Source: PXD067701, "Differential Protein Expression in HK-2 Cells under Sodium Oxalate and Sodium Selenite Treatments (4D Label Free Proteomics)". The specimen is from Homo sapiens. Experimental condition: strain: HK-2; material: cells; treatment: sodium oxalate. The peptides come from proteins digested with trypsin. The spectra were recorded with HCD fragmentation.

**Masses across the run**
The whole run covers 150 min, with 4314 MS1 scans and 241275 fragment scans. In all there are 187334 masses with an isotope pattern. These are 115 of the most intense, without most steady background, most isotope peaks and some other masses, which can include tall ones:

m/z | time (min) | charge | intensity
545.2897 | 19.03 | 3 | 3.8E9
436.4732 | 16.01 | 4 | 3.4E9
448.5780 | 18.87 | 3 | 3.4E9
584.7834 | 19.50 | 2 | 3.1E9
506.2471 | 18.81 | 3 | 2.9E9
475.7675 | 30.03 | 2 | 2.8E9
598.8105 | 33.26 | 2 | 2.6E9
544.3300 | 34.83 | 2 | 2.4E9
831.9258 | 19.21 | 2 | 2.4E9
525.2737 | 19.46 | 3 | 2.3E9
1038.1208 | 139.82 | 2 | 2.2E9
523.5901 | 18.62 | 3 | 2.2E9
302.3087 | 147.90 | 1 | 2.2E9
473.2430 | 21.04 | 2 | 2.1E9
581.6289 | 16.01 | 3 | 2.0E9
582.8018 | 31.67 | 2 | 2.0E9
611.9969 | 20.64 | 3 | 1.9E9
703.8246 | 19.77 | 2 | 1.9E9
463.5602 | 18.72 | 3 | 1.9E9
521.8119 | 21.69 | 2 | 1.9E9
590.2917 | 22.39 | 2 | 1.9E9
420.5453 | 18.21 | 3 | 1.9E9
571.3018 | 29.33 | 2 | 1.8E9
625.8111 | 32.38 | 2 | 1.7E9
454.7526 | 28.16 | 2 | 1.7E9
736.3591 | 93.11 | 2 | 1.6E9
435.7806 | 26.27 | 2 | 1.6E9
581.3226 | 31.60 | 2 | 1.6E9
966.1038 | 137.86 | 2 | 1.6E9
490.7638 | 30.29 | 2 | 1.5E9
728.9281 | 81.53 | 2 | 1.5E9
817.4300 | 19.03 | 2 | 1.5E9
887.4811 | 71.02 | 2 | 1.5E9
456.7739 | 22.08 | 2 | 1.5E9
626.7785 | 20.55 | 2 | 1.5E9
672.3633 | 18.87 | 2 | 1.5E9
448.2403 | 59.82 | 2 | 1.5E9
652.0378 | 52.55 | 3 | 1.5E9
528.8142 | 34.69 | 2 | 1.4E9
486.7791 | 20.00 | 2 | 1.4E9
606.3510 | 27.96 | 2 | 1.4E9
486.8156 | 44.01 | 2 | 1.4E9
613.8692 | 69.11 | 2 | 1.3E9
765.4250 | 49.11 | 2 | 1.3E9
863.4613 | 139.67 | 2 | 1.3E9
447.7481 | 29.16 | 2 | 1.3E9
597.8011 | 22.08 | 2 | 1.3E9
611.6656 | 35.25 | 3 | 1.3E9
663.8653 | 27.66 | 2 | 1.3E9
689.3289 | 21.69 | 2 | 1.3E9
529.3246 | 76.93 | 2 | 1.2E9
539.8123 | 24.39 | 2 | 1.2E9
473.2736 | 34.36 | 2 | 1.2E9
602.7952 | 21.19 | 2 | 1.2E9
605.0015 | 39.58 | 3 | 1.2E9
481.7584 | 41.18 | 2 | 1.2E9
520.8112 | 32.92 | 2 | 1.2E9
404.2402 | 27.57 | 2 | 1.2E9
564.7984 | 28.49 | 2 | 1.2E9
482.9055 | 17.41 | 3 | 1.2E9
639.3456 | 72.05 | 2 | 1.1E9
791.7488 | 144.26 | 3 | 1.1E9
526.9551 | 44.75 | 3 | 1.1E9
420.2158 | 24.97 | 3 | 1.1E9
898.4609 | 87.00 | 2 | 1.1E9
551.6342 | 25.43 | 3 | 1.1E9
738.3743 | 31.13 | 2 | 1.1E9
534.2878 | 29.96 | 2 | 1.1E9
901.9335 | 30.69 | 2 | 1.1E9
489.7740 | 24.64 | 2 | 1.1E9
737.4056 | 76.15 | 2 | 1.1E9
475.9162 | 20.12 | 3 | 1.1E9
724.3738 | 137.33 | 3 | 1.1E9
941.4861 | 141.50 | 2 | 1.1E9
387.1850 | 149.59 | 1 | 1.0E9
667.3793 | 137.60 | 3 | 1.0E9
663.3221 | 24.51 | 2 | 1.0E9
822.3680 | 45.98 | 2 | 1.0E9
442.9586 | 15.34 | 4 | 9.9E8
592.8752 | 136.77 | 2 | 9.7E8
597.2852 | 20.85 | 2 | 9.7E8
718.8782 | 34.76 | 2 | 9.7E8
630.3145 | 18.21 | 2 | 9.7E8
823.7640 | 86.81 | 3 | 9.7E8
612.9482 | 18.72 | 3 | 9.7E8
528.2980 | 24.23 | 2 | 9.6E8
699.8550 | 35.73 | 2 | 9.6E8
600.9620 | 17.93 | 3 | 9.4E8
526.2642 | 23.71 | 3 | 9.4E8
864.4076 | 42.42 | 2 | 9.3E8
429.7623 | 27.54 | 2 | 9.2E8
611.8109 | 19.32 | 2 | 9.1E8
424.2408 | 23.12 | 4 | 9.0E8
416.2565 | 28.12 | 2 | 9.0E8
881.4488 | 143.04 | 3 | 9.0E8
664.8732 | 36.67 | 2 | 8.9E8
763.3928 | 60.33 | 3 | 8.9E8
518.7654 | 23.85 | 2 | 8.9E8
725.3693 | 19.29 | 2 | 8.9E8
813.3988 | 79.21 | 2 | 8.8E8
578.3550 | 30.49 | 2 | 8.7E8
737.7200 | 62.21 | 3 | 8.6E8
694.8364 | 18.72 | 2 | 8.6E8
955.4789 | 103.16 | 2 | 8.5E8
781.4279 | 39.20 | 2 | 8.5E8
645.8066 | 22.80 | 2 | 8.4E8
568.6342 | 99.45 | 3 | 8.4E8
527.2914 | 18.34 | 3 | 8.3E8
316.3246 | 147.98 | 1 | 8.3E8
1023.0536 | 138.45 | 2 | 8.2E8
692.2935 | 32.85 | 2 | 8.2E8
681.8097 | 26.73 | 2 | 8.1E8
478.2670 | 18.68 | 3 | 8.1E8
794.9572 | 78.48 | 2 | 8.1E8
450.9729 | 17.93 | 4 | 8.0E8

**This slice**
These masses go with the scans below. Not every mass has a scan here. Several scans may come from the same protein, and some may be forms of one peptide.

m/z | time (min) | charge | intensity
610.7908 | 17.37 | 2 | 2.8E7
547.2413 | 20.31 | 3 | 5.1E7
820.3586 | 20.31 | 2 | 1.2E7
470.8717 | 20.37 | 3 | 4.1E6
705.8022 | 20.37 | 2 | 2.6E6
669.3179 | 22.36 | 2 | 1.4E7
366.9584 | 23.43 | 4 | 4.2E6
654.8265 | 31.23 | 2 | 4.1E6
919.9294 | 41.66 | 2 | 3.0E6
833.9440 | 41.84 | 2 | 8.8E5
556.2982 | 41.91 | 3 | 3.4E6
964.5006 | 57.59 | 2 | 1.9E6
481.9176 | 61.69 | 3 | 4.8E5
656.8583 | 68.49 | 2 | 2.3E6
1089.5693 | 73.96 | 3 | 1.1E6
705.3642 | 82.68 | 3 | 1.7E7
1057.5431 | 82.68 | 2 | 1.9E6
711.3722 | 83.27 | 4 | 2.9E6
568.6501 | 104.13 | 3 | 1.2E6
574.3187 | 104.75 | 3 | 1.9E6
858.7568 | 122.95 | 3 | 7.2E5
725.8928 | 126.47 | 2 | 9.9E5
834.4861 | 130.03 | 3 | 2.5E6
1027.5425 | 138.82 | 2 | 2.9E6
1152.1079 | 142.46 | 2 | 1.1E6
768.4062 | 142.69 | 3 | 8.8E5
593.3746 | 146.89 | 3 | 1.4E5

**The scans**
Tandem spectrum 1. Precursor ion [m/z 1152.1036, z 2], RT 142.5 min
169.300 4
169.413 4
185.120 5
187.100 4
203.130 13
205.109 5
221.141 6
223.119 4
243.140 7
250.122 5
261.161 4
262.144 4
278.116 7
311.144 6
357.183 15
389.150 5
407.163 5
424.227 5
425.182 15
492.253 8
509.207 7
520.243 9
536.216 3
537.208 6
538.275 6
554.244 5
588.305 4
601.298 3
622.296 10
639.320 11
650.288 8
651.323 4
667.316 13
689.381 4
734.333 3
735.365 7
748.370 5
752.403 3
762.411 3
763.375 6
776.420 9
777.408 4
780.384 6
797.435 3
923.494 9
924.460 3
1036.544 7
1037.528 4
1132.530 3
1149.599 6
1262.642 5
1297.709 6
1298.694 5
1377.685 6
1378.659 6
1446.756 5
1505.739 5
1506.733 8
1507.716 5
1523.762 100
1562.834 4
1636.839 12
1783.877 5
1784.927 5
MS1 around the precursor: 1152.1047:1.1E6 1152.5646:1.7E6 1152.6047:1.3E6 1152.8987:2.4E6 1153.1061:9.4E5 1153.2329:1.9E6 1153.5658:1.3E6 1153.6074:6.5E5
Potential peptides:
* LENYFIPEFNLFSSNLIDK, highly likely
Source protein: Cyclic GMP-AMP synthase (CGAS, Q8N884)
Ions assigned: 243.140 [b2] | 250.122 [int. NY-CO] | 261.161 [int. FI] | 262.144 [y2] | 278.116 [int. NY] | 311.144 [int. YF] | 357.183 [b3] | 424.227 [int. YFI] | 425.182 [int. NYF] | 520.243 [b4] | 601.298 [int. PEFNL] | 639.320 [a5] | 650.288 [b5-NH3] | 667.316 [b5] | 689.381 [y6] | 748.370 [int. PEFNLF] | 752.403 [a6] | 762.411 [y13 2+] | 763.375 [b6-NH3] | 776.420 [y7] | 780.384 [b6] | 923.494 [y8] | 1297.709 [y11] | 1505.739 [y13-H2O] | 1506.733 [y13-NH3] | 1523.762 [y13] | 1636.839 [y14]

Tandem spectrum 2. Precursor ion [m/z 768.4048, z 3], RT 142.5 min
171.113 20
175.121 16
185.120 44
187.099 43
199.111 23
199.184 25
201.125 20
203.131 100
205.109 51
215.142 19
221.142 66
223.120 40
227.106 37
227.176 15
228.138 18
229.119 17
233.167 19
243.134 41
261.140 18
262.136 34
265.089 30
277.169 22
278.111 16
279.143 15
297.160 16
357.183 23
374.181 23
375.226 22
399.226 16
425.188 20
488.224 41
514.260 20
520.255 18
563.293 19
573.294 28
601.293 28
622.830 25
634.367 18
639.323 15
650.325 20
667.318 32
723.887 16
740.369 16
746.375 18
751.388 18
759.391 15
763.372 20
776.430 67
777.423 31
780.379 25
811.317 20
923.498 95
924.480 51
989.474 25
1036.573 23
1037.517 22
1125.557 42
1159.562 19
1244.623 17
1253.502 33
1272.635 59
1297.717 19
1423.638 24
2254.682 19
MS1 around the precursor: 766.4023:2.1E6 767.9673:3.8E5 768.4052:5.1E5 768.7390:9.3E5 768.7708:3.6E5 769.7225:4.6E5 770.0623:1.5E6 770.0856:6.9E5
The same neutral mass as scan 1, in a different charge state and at about the same time. Shared peaks include that scan's b2, b3, b5, b6, y2, y7 and y8.
Potential peptides:
* LENYFIPEFNLFSSNLIDK, almost certain
Source protein: Cyclic GMP-AMP synthase (CGAS, Q8N884)
Ions assigned: 215.142 [a2] | 243.134 [b2] | 262.136 [y2] | 357.183 [b3] | 375.226 [y3] | 425.188 [int. NYF] | 667.318 [b5] | 759.391 [y7-NH3] | 763.372 [b6-NH3] | 776.430 [y7] | 780.379 [b6] | 923.498 [y8] | 989.474 [b8-NH3] | 1036.573 [y9]

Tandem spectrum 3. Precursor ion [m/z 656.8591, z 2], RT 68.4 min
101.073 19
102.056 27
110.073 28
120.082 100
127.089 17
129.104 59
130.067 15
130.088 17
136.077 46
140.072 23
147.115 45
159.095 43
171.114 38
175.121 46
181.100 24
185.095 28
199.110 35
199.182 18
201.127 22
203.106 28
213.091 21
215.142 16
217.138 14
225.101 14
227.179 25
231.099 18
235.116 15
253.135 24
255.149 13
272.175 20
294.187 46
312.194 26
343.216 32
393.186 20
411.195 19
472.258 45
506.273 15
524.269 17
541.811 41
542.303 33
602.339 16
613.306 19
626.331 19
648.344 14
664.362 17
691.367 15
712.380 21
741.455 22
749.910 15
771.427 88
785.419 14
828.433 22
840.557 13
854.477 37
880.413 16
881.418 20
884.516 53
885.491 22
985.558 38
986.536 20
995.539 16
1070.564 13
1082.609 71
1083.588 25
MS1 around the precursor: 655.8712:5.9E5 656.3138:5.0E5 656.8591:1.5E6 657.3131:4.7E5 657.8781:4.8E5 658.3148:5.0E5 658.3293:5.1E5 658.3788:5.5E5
Potential peptides:
* ETPTLLWEAPR, almost certain
Source protein: Lipase maturation factor 2 (LMF2, Q9BU23)
Ions assigned: 102.056 [a1] | 159.095 [imm W] | 175.121 [y1] | 203.106 [a2] | 213.091 [b2-H2O] | 231.099 [b2] | 255.149 [y2-NH3] | 272.175 [y2] | 294.187 [int. PTL-H2O] | 312.194 [int. PTL] | 343.216 [y3] | 411.195 [b4-H2O] | 472.258 [y4] | 541.811 [y9 2+] | 542.303 [int. LLWE] | 648.344 [precursor-NH3 2+] | 771.427 [y6] | 884.516 [y7] | 985.558 [y8] | 1082.609 [y9]

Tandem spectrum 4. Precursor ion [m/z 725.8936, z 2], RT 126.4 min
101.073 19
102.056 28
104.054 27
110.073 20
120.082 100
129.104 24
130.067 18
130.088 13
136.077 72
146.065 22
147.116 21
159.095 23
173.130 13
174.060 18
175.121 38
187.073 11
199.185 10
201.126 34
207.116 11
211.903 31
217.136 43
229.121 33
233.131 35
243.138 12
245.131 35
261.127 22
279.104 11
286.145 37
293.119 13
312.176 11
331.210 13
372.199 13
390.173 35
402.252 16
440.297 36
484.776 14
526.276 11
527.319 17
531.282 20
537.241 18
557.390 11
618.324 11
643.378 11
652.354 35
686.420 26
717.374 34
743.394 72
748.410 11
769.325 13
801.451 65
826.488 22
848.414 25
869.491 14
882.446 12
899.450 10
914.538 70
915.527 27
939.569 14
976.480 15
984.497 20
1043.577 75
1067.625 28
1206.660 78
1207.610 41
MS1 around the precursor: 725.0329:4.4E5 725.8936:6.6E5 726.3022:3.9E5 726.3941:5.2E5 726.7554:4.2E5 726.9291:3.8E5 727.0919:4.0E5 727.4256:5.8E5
Potential peptides:
* FPYEIDEILGVR, almost certain
Source protein: Armadillo repeat-containing X-linked protein 2 (ARMCX2, Q7L311)
Ions assigned: 102.056 [imm E] | 120.082 [imm F] | 136.077 [imm Y] | 175.121 [y1] | 201.126 [int. ID-CO] | 217.136 [a2] | 229.121 [int. ID] | 233.131 [int. PY-CO] | 243.138 [int. EI] | 245.131 [b2] | 261.127 [int. PY] | 331.210 [y3] | 537.241 [b4] | 557.390 [y5] | 652.354 [y11 2+] | 686.420 [y6] | 717.374 [precursor-NH3 2+] | 801.451 [y7] | 914.538 [y8] | 1043.577 [y9] | 1206.660 [y10]

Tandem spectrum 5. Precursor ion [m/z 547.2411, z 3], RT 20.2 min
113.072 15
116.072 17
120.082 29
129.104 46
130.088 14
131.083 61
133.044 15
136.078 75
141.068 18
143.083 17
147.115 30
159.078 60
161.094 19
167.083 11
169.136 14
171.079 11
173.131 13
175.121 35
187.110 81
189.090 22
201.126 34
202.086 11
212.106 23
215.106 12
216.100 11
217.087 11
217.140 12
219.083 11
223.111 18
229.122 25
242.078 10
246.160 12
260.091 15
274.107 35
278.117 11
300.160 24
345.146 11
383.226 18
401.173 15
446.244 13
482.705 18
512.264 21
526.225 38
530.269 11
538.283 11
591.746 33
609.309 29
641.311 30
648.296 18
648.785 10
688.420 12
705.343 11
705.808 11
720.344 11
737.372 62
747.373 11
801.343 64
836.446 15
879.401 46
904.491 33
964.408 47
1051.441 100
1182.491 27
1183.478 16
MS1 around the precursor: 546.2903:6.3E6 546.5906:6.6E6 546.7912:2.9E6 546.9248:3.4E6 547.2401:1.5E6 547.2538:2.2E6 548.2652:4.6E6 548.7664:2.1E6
Potential peptides:
* ASADLMSYC[Carbamidomethyl]EEHAR, almost certain
Source protein: Guanine nucleotide-binding protein G(I)/G(S)/G(O) subunit gamma-12 (GNG12, Q9UBI6)
Ions assigned: 131.083 [a2] | 133.044 [imm C(cam)] | 136.078 [imm Y] | 141.068 [b2-H2O] | 159.078 [b2] | 175.121 [y1] | 201.126 [int. DL-CO] | 212.106 [b3-H2O] | 219.083 [int. MS] | 229.122 [int. DL] | 246.160 [y2] | 274.107 [int. SAD] | 300.160 [int. ADL] | 345.146 [b4] | 401.173 [y6 2+] | 482.705 [y7 2+] | 512.264 [y4] | 526.225 [y8 2+] | 591.746 [y9 2+] | 641.311 [y5] | 705.808 [y11 2+] | 801.343 [y6] | 964.408 [y7] | 1051.441 [y8] | 1182.491 [y9]

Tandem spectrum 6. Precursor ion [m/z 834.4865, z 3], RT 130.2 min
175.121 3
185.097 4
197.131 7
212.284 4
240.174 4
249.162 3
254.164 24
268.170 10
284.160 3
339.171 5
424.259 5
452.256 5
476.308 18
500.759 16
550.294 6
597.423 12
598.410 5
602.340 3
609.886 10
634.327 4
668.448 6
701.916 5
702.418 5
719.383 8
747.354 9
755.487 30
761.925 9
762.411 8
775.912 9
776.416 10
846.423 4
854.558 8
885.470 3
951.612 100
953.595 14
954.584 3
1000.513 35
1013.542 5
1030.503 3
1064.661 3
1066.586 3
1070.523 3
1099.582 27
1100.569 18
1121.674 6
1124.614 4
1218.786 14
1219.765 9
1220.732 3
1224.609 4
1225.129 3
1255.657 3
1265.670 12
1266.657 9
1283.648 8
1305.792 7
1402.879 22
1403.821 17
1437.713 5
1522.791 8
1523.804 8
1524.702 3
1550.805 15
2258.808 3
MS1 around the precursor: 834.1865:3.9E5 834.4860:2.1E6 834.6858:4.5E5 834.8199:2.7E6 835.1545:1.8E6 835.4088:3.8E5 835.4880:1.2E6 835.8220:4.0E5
Potential peptides:
* PRPPPGPWDVPSPGLPVSAPILVR, almost certain
Source protein: Cyclic GMP-AMP synthase (CGAS, Q8N884)
Ions assigned: 175.121 [y1] | 197.131 [int. VP] | 254.164 [b2] | 268.170 [int. PGL] | 284.160 [int. VPS] | 452.256 [int. PSPGL] | 476.308 [y9 2+] | 500.759 [b9 2+] | 550.294 [b10 2+] | 597.423 [y5] | 602.340 [b6] | 609.886 [y12 2+] | 668.448 [y6] | 701.916 [y14 2+] | 702.418 [y14 2+ M+1] | 719.383 [b14 2+] | 755.487 [y7] | 775.912 [b15 2+] | 776.416 [b15 2+ M+1] | 854.558 [y8] | 885.470 [b8] | 951.612 [y9] | 1000.513 [b9] | 1099.582 [b10] | 1124.614 [y22 2+] | 1218.786 [y12] | 1265.670 [b12-H2O] | 1266.657 [b12-NH3] | 1283.648 [b12] | 1305.792 [y13] | 1437.713 [b14] | 1550.805 [b15]

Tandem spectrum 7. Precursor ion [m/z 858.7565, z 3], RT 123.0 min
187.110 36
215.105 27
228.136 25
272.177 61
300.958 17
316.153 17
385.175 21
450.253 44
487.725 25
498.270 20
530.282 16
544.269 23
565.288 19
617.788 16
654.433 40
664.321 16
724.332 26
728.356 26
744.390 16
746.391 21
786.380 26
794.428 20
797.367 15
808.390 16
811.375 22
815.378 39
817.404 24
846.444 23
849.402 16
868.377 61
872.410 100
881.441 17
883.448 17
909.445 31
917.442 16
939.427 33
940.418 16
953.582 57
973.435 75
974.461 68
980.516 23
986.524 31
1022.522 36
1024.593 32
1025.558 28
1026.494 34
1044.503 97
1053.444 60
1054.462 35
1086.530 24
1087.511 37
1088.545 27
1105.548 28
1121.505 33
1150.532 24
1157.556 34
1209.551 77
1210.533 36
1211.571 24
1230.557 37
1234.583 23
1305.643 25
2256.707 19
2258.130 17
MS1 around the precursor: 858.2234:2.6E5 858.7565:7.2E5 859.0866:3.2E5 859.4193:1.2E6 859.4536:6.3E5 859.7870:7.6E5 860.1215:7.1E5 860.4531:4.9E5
Potential peptides:
* DVTSLDWNTNGTLLATGSYDGFAR, highly likely
Source protein: F-box-like/WD repeat-containing protein TBL1X (TBL1X, O60907)
Ions assigned: 187.110 [a2] | 215.105 [b2] | 316.153 [b3] | 385.175 [b4-H2O] | 450.253 [y4] | 498.270 [b5-H2O] | 565.288 [y5] | 728.356 [y6] | 797.367 [y7-H2O] | 815.378 [y7] | 872.410 [y8] | 973.435 [y9] | 1044.503 [y10] | 1086.530 [y20 2+] | 1157.556 [y11]

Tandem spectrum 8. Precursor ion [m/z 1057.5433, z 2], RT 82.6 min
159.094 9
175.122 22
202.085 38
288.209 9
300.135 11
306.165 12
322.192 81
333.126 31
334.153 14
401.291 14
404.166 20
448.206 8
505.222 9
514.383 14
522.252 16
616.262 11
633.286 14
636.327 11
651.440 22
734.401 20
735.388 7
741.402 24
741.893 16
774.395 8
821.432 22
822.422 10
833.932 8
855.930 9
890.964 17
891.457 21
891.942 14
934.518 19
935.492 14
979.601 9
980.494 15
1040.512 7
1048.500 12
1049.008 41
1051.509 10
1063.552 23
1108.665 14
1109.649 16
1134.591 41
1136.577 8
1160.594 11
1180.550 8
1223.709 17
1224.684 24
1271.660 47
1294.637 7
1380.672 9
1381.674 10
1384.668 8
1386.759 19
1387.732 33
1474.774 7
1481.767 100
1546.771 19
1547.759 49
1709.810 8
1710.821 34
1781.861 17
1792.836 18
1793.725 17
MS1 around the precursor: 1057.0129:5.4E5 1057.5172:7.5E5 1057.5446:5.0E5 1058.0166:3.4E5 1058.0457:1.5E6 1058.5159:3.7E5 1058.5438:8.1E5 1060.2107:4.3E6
Potential peptides:
* WFNGQPIHAELSPVTDFR, almost certain
Source protein: Splicing factor U2AF 35 kDa subunit (U2AF1, Q01081)
Ions assigned: 159.094 [imm W] | 175.122 [y1] | 300.135 [int. NGQ] | 306.165 [a2] | 322.192 [y2] | 334.153 [b2] | 448.206 [b3] | 505.222 [b4] | 616.262 [b5-NH3] | 633.286 [b5] | 636.327 [y11 2+] | 734.401 [y6] | 741.402 [y13 2+] | 821.432 [y7] | 833.932 [y15 2+] | 890.964 [y16 2+] | 934.518 [y8] | 980.494 [b8] | 1048.500 [precursor-H2O 2+] | 1049.008 [precursor-NH3 2+] | 1051.509 [b9] | 1063.552 [y9] | 1134.591 [y10] | 1180.550 [b10] | 1271.660 [y11] | 1380.672 [b12] | 1381.674 [b12 M+1] | 1481.767 [y13] | 1792.836 [b16]

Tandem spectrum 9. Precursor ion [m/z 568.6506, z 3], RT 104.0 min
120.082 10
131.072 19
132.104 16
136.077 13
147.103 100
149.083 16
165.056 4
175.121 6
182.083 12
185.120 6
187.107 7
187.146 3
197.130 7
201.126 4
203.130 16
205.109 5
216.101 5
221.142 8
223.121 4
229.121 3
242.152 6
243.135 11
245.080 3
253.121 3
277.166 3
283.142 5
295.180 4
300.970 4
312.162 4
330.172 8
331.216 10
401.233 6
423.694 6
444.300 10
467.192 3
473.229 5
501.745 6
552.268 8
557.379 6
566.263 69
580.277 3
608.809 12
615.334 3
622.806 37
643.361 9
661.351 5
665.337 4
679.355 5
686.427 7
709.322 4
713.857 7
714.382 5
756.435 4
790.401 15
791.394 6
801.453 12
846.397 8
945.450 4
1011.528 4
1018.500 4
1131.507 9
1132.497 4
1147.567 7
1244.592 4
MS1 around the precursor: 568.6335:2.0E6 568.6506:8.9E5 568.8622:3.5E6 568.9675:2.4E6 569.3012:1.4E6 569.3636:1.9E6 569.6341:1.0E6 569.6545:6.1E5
Relative to scan 4, this peptide measures about 253.16 Da heavier. Shared peaks include that scan's y1, y3, y5, y6 and y7. Moved by the same mass: scan 4's b4 to 790.401 (b6 here).
Potential peptides:
* RPFPYEIDEILGVR, almost certain
Source protein: Armadillo repeat-containing X-linked protein 2 (ARMCX2, Q7L311)
Ions assigned: 120.082 [imm F] | 136.077 [imm Y] | 175.121 [y1] | 331.216 [y3] | 401.233 [b3] | 444.300 [y4] | 557.379 [y5] | 661.351 [b5] | 686.427 [y6] | 790.401 [b6] | 801.453 [y7] | 1018.500 [b8] | 1147.567 [b9]

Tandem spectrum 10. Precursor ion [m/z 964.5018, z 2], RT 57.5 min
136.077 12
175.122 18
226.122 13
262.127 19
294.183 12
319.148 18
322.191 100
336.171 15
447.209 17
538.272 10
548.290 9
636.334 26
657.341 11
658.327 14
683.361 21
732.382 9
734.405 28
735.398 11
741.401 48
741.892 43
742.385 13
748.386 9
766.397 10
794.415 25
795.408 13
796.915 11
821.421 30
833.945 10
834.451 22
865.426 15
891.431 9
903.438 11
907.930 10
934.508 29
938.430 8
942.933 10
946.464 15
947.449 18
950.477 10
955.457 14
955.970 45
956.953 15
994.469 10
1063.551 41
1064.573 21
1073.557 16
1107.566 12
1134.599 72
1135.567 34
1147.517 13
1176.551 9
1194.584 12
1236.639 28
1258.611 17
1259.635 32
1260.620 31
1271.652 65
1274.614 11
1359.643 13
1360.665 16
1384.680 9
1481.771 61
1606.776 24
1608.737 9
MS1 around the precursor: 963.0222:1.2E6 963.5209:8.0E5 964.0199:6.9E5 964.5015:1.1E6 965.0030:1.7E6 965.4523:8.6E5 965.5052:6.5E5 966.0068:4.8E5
Against scan 8, this peptide measures about 186.08 Da lighter. Shared peaks include scan 8's y8, y9, y10, y11, y11 2+, y13, y13 2+ and y15 2+. Moved by the same mass: scan 8's b4 to 319.148 (b3 here), b5 to 447.209 (b4 here), b8 to 794.415 (b7 here), b9 to 865.426 (b8 here), b10 to 994.469 (b9 here).
Potential peptides:
* FNGQPIHAELSPVTDFR, almost certain
Source protein: Splicing factor U2AF 35 kDa subunit (U2AF1, Q01081)
Ions assigned: 175.122 [y1] | 226.122 [int. QP] | 319.148 [b3] | 322.191 [y2] | 447.209 [b4] | 538.272 [y4] | 548.290 [int. PIHAE] | 636.334 [y11 2+] | 657.341 [b6] | 732.382 [y13-H2O 2+] | 741.401 [y13 2+] | 794.415 [b7] | 796.915 [y14-NH3 2+] | 821.421 [y7] | 833.945 [y15 2+] | 865.426 [b8] | 934.508 [y8] | 955.970 [precursor-NH3 2+] | 994.469 [b9] | 1063.551 [y9] | 1107.566 [b10] | 1134.599 [y10] | 1194.584 [b11] | 1271.652 [y11] | 1274.614 [b12-NH3] | 1481.771 [y13] | 1606.776 [b15]

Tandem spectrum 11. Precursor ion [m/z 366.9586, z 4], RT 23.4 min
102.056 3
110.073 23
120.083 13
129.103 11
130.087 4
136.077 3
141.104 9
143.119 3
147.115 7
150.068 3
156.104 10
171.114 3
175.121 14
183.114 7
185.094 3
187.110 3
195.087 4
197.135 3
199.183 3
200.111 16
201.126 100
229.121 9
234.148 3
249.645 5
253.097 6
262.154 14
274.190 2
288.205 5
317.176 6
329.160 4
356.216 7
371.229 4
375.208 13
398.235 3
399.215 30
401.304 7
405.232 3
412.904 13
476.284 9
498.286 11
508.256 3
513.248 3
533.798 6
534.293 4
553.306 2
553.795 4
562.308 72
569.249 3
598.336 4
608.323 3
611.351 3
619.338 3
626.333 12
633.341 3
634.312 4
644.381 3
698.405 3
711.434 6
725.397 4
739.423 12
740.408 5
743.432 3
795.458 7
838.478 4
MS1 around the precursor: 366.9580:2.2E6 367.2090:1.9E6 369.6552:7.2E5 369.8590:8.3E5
Potential peptides: no peptide assigned

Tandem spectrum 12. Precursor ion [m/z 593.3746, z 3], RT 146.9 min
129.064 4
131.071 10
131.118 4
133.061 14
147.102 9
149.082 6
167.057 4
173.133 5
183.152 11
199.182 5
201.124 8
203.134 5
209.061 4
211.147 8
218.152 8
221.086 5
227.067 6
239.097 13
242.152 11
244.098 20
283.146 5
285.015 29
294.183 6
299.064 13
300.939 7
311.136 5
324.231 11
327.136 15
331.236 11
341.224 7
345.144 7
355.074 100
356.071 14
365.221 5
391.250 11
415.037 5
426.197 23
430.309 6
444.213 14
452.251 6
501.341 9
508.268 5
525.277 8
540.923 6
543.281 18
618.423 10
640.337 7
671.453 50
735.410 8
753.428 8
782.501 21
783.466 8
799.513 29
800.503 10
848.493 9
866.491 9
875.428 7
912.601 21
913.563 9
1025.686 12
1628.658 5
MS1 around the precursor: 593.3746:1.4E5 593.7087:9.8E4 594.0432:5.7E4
Potential peptides:
* DQTVVPILLQGLAVLAK, almost certain
Source protein: Protein dpy-30 homolog (DPY30, Q9C005)
Ions assigned: 201.124 [y2-NH3] | 218.152 [y2] | 227.067 [b2-NH3] | 242.152 [int. GLA] | 244.098 [b2] | 324.231 [int. PIL] | 327.136 [b3-H2O] | 331.236 [y3] | 341.224 [int. GLAV] | 345.144 [b3] | 426.197 [b4-H2O] | 430.309 [y4] | 444.213 [b4] | 501.341 [y5] | 525.277 [b5-H2O] | 543.281 [b5] | 618.423 [y12 2+] | 640.337 [b6] | 671.453 [y7] | 735.410 [b7-H2O] | 753.428 [b7] | 799.513 [y8] | 848.493 [b8-H2O] | 866.491 [b8] | 912.601 [y9] | 1025.686 [y10]

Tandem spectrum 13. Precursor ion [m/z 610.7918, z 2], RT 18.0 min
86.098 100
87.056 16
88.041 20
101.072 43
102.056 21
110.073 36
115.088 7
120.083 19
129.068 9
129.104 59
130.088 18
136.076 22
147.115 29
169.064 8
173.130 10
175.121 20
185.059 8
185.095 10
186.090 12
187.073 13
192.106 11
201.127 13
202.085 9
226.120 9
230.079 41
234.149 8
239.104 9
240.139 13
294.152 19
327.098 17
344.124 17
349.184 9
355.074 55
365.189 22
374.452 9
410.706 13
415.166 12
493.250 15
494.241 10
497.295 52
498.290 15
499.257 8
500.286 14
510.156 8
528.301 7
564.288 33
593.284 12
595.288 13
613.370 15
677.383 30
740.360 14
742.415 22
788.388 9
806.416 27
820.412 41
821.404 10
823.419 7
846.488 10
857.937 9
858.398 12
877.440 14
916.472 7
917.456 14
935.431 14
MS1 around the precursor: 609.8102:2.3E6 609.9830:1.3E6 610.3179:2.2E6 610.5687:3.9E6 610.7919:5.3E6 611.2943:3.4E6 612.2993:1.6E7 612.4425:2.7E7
Potential peptides:
* EGVDPQTTSMR, highly likely
Source protein: Rab GDP dissociation inhibitor alpha (GDI1, P31150)
Ions assigned: 88.041 [imm D] | 101.072 [imm Q] | 102.056 [a1] | 169.064 [b2-H2O] | 175.121 [y1] | 187.073 [b2] | 410.706 [y7 2+] | 494.241 [y4] | 595.288 [y5] | 820.412 [y7] | 935.431 [y8]

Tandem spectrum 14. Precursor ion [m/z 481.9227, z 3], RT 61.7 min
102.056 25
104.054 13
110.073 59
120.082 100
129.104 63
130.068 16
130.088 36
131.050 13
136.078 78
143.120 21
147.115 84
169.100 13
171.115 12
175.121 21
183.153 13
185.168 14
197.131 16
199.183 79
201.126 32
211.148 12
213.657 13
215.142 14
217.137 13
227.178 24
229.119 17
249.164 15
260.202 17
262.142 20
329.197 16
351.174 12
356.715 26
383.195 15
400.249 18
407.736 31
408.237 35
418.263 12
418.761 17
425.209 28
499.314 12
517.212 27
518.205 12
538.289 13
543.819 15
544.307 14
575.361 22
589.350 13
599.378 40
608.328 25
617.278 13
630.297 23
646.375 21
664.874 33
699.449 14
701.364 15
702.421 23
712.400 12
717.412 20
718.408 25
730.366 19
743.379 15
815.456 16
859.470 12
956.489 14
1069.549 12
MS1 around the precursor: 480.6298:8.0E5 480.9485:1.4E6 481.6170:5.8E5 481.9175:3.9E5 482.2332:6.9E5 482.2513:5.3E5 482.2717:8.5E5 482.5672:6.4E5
Potential peptides:
* DTHYLLYIYDK, highly likely
Source protein: Exosome complex component 10 (EXOSC10, Q01780)
Ions assigned: 110.073 [imm H] | 129.104 [y1-H2O] | 130.088 [y1-NH3] | 136.078 [imm Y] | 147.115 [y1] | 262.142 [y2] | 425.209 [y3] | 517.212 [b4] | 538.289 [y4] | 630.297 [b5] | 701.364 [y5] | 743.379 [b6]

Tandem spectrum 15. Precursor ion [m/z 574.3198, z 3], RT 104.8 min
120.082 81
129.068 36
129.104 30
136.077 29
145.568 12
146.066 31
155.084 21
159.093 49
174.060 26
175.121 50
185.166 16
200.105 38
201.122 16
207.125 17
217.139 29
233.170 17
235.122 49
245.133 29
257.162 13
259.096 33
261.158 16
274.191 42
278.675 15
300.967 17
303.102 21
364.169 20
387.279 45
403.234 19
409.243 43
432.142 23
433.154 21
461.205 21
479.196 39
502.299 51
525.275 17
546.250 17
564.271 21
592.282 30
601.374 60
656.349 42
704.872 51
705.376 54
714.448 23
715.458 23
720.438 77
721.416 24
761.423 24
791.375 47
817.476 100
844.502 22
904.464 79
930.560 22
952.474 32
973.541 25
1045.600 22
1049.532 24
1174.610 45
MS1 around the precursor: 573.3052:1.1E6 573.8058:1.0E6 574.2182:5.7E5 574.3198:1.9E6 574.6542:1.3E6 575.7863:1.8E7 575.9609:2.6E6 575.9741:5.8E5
Potential peptides:
* AGALPHEDLPFWLVR, almost certain
Source protein: Lipase maturation factor 2 (LMF2, Q9BU23)
Ions assigned: 120.082 [imm F] | 129.068 [b2] | 159.093 [imm W] | 175.121 [y1] | 200.105 [b3] | 207.125 [int. PH-CO] | 235.122 [int. PH] | 257.162 [y2-NH3] | 274.191 [y2] | 387.279 [y3] | 409.243 [y6 2+] | 479.196 [int. PHED] | 592.282 [int. PHEDL] | 656.349 [y10 2+] | 704.872 [y11 2+] | 705.376 [y11 2+ M+1] | 720.438 [y5] | 761.423 [y12 2+] | 791.375 [b8] | 817.476 [y6] | 904.464 [b9] | 930.560 [y7] | 1045.600 [y8] | 1174.610 [y9]

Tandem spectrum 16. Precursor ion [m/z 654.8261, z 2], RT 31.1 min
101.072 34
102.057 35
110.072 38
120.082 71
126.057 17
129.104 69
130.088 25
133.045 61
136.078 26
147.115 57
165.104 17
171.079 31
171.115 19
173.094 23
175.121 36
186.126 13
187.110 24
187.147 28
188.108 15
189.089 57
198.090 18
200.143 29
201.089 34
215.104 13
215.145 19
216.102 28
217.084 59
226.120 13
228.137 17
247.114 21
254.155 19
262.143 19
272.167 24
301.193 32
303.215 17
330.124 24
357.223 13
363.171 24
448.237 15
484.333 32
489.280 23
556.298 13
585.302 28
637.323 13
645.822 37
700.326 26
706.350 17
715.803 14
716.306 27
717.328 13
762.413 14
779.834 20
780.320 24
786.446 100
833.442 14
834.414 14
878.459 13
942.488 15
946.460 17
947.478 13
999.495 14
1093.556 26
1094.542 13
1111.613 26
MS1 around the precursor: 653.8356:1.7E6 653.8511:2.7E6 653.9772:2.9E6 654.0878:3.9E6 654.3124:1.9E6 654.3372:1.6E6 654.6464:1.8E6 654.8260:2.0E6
Potential peptides:
* QSFC[Carbamidomethyl]PTVNLDK, almost certain
Source protein: Large ribosomal subunit protein uL15 (RPL27A, P46776)
Ions assigned: 101.072 [a1] | 120.082 [imm F] | 129.104 [y1-H2O] | 130.088 [y1-NH3] | 133.045 [imm C(cam)] | 147.115 [y1] | 188.108 [a2] | 198.090 [b2-H2O] | 216.102 [b2] | 262.143 [y2] | 363.171 [b3] | 645.822 [precursor-H2O 2+] | 786.446 [y7] | 1093.556 [y9]

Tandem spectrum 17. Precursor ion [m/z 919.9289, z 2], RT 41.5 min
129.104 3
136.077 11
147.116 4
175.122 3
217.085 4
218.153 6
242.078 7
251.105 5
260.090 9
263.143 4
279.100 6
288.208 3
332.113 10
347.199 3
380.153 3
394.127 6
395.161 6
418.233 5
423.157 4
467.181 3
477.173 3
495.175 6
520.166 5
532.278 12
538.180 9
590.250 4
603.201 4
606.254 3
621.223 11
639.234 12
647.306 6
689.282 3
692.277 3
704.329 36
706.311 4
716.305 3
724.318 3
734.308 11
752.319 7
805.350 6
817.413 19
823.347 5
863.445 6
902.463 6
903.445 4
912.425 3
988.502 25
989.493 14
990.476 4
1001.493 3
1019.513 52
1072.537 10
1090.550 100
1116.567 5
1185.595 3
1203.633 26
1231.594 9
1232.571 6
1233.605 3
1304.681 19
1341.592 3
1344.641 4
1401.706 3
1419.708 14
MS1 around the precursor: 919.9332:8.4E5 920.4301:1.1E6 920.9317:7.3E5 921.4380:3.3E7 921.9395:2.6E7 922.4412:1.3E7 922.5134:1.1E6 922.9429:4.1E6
Potential peptides:
* TDDYLDQPC[Carbamidomethyl]LETVNR, highly likely
Source protein: Rab GDP dissociation inhibitor alpha (GDI1, P31150)
Ions assigned: 136.077 [imm Y] | 175.122 [y1] | 217.085 [b2] | 332.113 [b3] | 467.181 [a4] | 477.173 [b4-H2O] | 495.175 [b4] | 590.250 [b5-H2O] | 988.502 [y8] | 1116.567 [y9] | 1231.594 [y10] | 1344.641 [y11]

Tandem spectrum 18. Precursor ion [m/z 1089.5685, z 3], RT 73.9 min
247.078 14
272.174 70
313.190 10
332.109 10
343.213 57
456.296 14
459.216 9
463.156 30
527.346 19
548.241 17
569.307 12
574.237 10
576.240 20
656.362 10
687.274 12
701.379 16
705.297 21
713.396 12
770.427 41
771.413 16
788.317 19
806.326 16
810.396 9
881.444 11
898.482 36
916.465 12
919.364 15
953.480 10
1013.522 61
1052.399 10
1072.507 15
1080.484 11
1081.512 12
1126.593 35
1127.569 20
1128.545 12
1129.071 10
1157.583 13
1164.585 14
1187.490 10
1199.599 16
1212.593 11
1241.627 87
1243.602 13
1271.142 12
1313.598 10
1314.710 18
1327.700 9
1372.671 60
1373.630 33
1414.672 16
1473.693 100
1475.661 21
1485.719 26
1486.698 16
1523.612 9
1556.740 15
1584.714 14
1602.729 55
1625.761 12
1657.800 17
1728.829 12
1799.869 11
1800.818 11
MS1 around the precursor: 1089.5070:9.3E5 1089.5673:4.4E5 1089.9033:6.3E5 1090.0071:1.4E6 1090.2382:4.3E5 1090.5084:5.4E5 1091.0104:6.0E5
Potential peptides:
* LAQQQASAAAAAAAATAAATAATTTSAGVSHQNPSK, highly likely
Source protein: F-box-like/WD repeat-containing protein TBL1X (TBL1X, O60907)
Ions assigned: 313.190 [b3] | 569.307 [b5] | 953.480 [y9] | 1128.545 [y25 2+] | 1199.599 [y27 2+] | 1212.593 [y12] | 1414.672 [y14] | 1485.719 [y15] | 1556.740 [y16] | 1657.800 [y17] | 1728.829 [y18] | 1799.869 [y19]

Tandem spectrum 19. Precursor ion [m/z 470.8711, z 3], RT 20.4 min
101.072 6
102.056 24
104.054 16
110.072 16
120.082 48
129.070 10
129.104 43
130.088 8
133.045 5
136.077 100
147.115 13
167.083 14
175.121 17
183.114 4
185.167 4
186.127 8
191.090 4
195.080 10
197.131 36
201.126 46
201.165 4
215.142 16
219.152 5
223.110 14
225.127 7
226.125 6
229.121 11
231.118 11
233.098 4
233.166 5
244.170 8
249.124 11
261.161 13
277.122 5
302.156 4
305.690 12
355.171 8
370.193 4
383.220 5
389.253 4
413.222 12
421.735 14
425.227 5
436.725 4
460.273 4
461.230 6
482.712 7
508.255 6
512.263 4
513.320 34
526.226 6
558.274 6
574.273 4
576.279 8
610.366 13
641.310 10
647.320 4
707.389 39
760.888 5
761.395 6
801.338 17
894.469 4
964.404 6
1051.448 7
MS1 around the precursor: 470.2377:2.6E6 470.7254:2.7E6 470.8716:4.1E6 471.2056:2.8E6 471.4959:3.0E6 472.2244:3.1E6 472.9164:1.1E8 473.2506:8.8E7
Relative to scan 5, this peptide measures about 229.11 Da lighter. Recurring here: scan 5's y1, y4, y5, y6, y7, y7 2+, y8 and y8 2+.
Potential peptides:
* DLMSYC[Carbamidomethyl]EEHAR, almost certain
Source protein: Guanine nucleotide-binding protein G(I)/G(S)/G(O) subunit gamma-12 (GNG12, Q9UBI6)
Ions assigned: 102.056 [imm E] | 104.054 [imm M] | 110.072 [imm H] | 133.045 [imm C(cam)] | 136.077 [imm Y] | 175.121 [y1] | 201.126 [a2] | 229.121 [b2] | 383.220 [y3] | 482.712 [y7 2+] | 512.263 [y4] | 526.226 [y8 2+] | 641.310 [y5] | 801.338 [y6] | 964.404 [y7] | 1051.448 [y8]

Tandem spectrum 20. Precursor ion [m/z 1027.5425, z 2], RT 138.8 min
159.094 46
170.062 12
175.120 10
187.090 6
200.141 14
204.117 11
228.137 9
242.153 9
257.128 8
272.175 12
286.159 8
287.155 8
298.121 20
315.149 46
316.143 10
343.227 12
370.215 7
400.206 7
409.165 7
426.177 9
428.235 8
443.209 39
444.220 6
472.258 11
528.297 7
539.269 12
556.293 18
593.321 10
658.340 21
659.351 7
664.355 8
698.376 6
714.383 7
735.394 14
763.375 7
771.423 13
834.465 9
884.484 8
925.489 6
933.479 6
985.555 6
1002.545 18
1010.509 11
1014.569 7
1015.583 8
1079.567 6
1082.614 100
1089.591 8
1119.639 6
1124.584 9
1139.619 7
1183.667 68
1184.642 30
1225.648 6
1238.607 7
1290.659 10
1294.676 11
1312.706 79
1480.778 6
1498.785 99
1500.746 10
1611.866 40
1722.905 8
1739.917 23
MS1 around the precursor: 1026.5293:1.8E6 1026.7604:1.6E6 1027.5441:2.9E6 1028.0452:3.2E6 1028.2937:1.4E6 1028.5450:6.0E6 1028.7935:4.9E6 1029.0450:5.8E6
Against scan 3, this peptide measures about 741.37 Da heavier. The peaks in common include scan 3's y1, y2, y4, y6, y8 and y9.
Potential peptides:
* WQQLWETPTLLWEAPR, almost certain
Source protein: Lipase maturation factor 2 (LMF2, Q9BU23)
Ions assigned: 159.094 [imm W] | 175.120 [y1] | 242.153 [int. QL] | 257.128 [int. QQ] | 272.175 [y2] | 287.155 [a2] | 298.121 [b2-NH3] | 315.149 [b2] | 370.215 [int. QQL] | 426.177 [b3-NH3] | 428.235 [int. QLW] | 443.209 [b3] | 472.258 [y4] | 528.297 [a4] | 539.269 [b4-NH3] | 556.293 [b4] | 658.340 [y5] | 771.423 [y6] | 925.489 [y15-H2O 2+] | 985.555 [y8] | 1082.614 [y9] | 1183.667 [y10] | 1294.676 [y11-H2O] | 1312.706 [y11] | 1480.778 [y12-H2O] | 1498.785 [y12] | 1611.866 [y13] | 1722.905 [y14-NH3] | 1739.917 [y14]

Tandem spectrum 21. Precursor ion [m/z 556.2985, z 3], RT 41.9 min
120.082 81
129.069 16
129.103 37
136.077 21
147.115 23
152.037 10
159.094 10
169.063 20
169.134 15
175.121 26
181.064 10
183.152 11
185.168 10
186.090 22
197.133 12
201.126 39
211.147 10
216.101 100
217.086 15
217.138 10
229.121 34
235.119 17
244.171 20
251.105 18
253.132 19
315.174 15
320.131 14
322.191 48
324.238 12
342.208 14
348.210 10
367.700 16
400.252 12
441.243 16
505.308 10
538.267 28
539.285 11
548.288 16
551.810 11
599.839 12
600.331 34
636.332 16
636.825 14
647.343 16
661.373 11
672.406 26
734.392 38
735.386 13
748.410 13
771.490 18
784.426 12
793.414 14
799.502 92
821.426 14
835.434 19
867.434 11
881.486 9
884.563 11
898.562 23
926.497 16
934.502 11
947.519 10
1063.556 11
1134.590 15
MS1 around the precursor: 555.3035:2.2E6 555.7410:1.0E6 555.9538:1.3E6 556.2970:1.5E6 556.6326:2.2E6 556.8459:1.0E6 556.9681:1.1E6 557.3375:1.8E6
Compared with scan 10, the neutral mass is about 261.12 Da lighter. Recurring here: that scan's y1, y2, y4, y7, y8, y9, y10 and y11 2+. Shifted by that mass: that scan's b4 to 186.090 (b2 here).
Potential peptides:
* GQPIHAELSPVTDFR, almost certain
Source protein: Splicing factor U2AF 35 kDa subunit (U2AF1, Q01081)
Ions assigned: 120.082 [imm F] | 169.063 [b2-NH3] | 175.121 [y1] | 186.090 [b2] | 322.191 [y2] | 348.210 [int. PIH] | 367.700 [y6 2+] | 538.267 [y4] | 548.288 [int. PIHAE] | 636.332 [y11 2+] | 661.373 [int. PIHAEL] | 734.392 [y6] | 821.426 [y7] | 934.502 [y8] | 1063.556 [y9] | 1134.590 [y10]

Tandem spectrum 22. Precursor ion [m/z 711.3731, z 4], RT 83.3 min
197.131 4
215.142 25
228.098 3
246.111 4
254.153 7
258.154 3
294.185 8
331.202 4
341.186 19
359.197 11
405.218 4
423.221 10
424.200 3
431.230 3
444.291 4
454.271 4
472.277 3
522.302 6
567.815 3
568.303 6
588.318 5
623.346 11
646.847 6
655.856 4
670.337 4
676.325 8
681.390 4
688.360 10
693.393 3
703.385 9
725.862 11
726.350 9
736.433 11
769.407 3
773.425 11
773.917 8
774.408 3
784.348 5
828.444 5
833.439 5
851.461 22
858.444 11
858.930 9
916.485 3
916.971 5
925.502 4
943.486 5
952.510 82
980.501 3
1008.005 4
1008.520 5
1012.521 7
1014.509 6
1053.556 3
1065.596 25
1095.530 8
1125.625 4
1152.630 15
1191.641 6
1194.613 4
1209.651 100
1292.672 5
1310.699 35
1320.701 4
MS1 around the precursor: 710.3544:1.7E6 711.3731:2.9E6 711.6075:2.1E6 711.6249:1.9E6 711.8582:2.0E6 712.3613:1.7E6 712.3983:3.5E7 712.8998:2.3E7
Potential peptides:
* ERPQDRPEDLDVPPALADFIHQQR, highly likely
Source protein: Exosome complex component 10 (EXOSC10, Q01780)
Ions assigned: 258.154 [a2] | 431.230 [b7-H2O 2+] | 568.303 [y4] | 676.325 [b11 2+] | 681.390 [y5] | 688.360 [y12-NH3 2+] | 725.862 [b12 2+] | 828.444 [y6] | 851.461 [y15-H2O 2+] | 858.444 [b15 2+] | 943.486 [y7] | 1008.005 [b18 2+] | 1014.509 [y8]

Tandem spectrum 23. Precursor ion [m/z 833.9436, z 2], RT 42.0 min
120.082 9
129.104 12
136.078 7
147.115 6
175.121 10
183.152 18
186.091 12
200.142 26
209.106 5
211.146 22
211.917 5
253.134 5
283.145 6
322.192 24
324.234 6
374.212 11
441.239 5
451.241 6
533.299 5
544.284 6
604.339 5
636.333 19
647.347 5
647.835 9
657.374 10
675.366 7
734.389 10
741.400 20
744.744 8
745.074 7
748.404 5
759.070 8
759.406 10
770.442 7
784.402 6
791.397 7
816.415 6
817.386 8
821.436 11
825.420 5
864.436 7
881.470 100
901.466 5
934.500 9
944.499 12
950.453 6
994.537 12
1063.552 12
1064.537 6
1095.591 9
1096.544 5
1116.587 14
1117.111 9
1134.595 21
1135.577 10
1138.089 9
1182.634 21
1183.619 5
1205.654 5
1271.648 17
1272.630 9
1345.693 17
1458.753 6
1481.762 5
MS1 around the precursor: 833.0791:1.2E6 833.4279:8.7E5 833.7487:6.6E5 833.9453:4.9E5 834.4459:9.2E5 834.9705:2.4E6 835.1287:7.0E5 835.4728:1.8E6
The same neutral mass as scan 21, at another charge and at about the same time. Recurring here: scan 21's y1, y2, y6, y7, y8, y9, y10 and y11 2+.
Potential peptides:
* GQPIHAELSPVTDFR, almost certain
Source protein: Splicing factor U2AF 35 kDa subunit (U2AF1, Q01081)
Ions assigned: 120.082 [imm F] | 175.121 [y1] | 186.091 [b2] | 283.145 [b3] | 322.192 [y2] | 533.299 [b5] | 604.339 [b6] | 636.333 [y11 2+] | 734.389 [y6] | 741.400 [y13 2+] | 821.436 [y7] | 825.420 [precursor-NH3 2+] | 934.500 [y8] | 1063.552 [y9] | 1116.587 [y10-H2O] | 1134.595 [y10] | 1271.648 [y11] | 1345.693 [b13] | 1481.762 [y13]

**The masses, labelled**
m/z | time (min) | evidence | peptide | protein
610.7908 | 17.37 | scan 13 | EGVDPQTTSMR | GDI1
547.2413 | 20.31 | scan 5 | ASADLMSYC[Carbamidomethyl]EEHAR | GNG12
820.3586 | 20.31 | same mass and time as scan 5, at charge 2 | ASADLMSYC[Carbamidomethyl]EEHAR | GNG12
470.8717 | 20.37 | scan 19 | DLMSYC[Carbamidomethyl]EEHAR | GNG12
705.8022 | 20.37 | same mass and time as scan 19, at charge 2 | DLMSYC[Carbamidomethyl]EEHAR | GNG12
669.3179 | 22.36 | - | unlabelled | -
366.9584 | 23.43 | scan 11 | unlabelled | -
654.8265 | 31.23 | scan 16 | QSFC[Carbamidomethyl]PTVNLDK | RPL27A
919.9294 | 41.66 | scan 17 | TDDYLDQPC[Carbamidomethyl]LETVNR | GDI1
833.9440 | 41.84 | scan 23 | GQPIHAELSPVTDFR | U2AF1
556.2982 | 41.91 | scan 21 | GQPIHAELSPVTDFR | U2AF1
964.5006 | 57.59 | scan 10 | FNGQPIHAELSPVTDFR | U2AF1
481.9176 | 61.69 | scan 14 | DTHYLLYIYDK | EXOSC10
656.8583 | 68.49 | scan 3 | ETPTLLWEAPR | LMF2
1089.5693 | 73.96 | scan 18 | LAQQQASAAAAAAAATAAATAATTTSAGVSHQNPSK | TBL1X
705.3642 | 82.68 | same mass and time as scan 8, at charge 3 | WFNGQPIHAELSPVTDFR | U2AF1
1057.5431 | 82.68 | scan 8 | WFNGQPIHAELSPVTDFR | U2AF1
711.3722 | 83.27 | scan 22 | ERPQDRPEDLDVPPALADFIHQQR | EXOSC10
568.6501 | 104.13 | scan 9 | RPFPYEIDEILGVR | ARMCX2
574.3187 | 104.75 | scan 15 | AGALPHEDLPFWLVR | LMF2
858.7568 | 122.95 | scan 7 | DVTSLDWNTNGTLLATGSYDGFAR | TBL1X
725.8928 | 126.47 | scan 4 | FPYEIDEILGVR | ARMCX2
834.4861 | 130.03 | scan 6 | PRPPPGPWDVPSPGLPVSAPILVR | CGAS
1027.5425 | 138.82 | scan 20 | WQQLWETPTLLWEAPR | LMF2
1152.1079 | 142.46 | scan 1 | LENYFIPEFNLFSSNLIDK | CGAS
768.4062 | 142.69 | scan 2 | LENYFIPEFNLFSSNLIDK | CGAS
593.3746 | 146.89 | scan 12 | DQTVVPILLQGLAVLAK | DPY30

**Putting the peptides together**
- Scans 1, 2 and 6: 2 peptides of Cyclic GMP-AMP synthase (CGAS, Q8N884). These scans cover residues 132-155 and 480-498 of its 522 residues.
- Scans 3, 15 and 20: 3 peptides of Lipase maturation factor 2 (LMF2, Q9BU23). These scans cover residues 54-69 and 158-172 of its 707 residues.
- Scans 4 and 9: 2 peptides of Armadillo repeat-containing X-linked protein 2 (ARMCX2, Q7L311). These scans cover residues 373-386 of its 632 residues.
- Scans 5 and 19: 2 peptides of Guanine nucleotide-binding protein G(I)/G(S)/G(O) subunit gamma-12 (GNG12, Q9UBI6). These scans cover residues 35-48 of its 72 residues.
- Scans 7 and 18: 2 peptides of F-box-like/WD repeat-containing protein TBL1X (TBL1X, O60907). These scans cover residues 154-189 and 290-313 of its 577 residues.
- Scans 8, 10, 21 and 23: 3 peptides of Splicing factor U2AF 35 kDa subunit (U2AF1, Q01081). These scans cover residues 134-151 of its 240 residues.
- Scans 13 and 17: 2 peptides of Rab GDP dissociation inhibitor alpha (GDI1, P31150). These scans cover residues 159-169 and 194-208 of its 447 residues.
- Scans 14 and 22: 2 peptides of Exosome complex component 10 (EXOSC10, Q01780). These scans cover residues 222-245 and 440-450 of its 885 residues.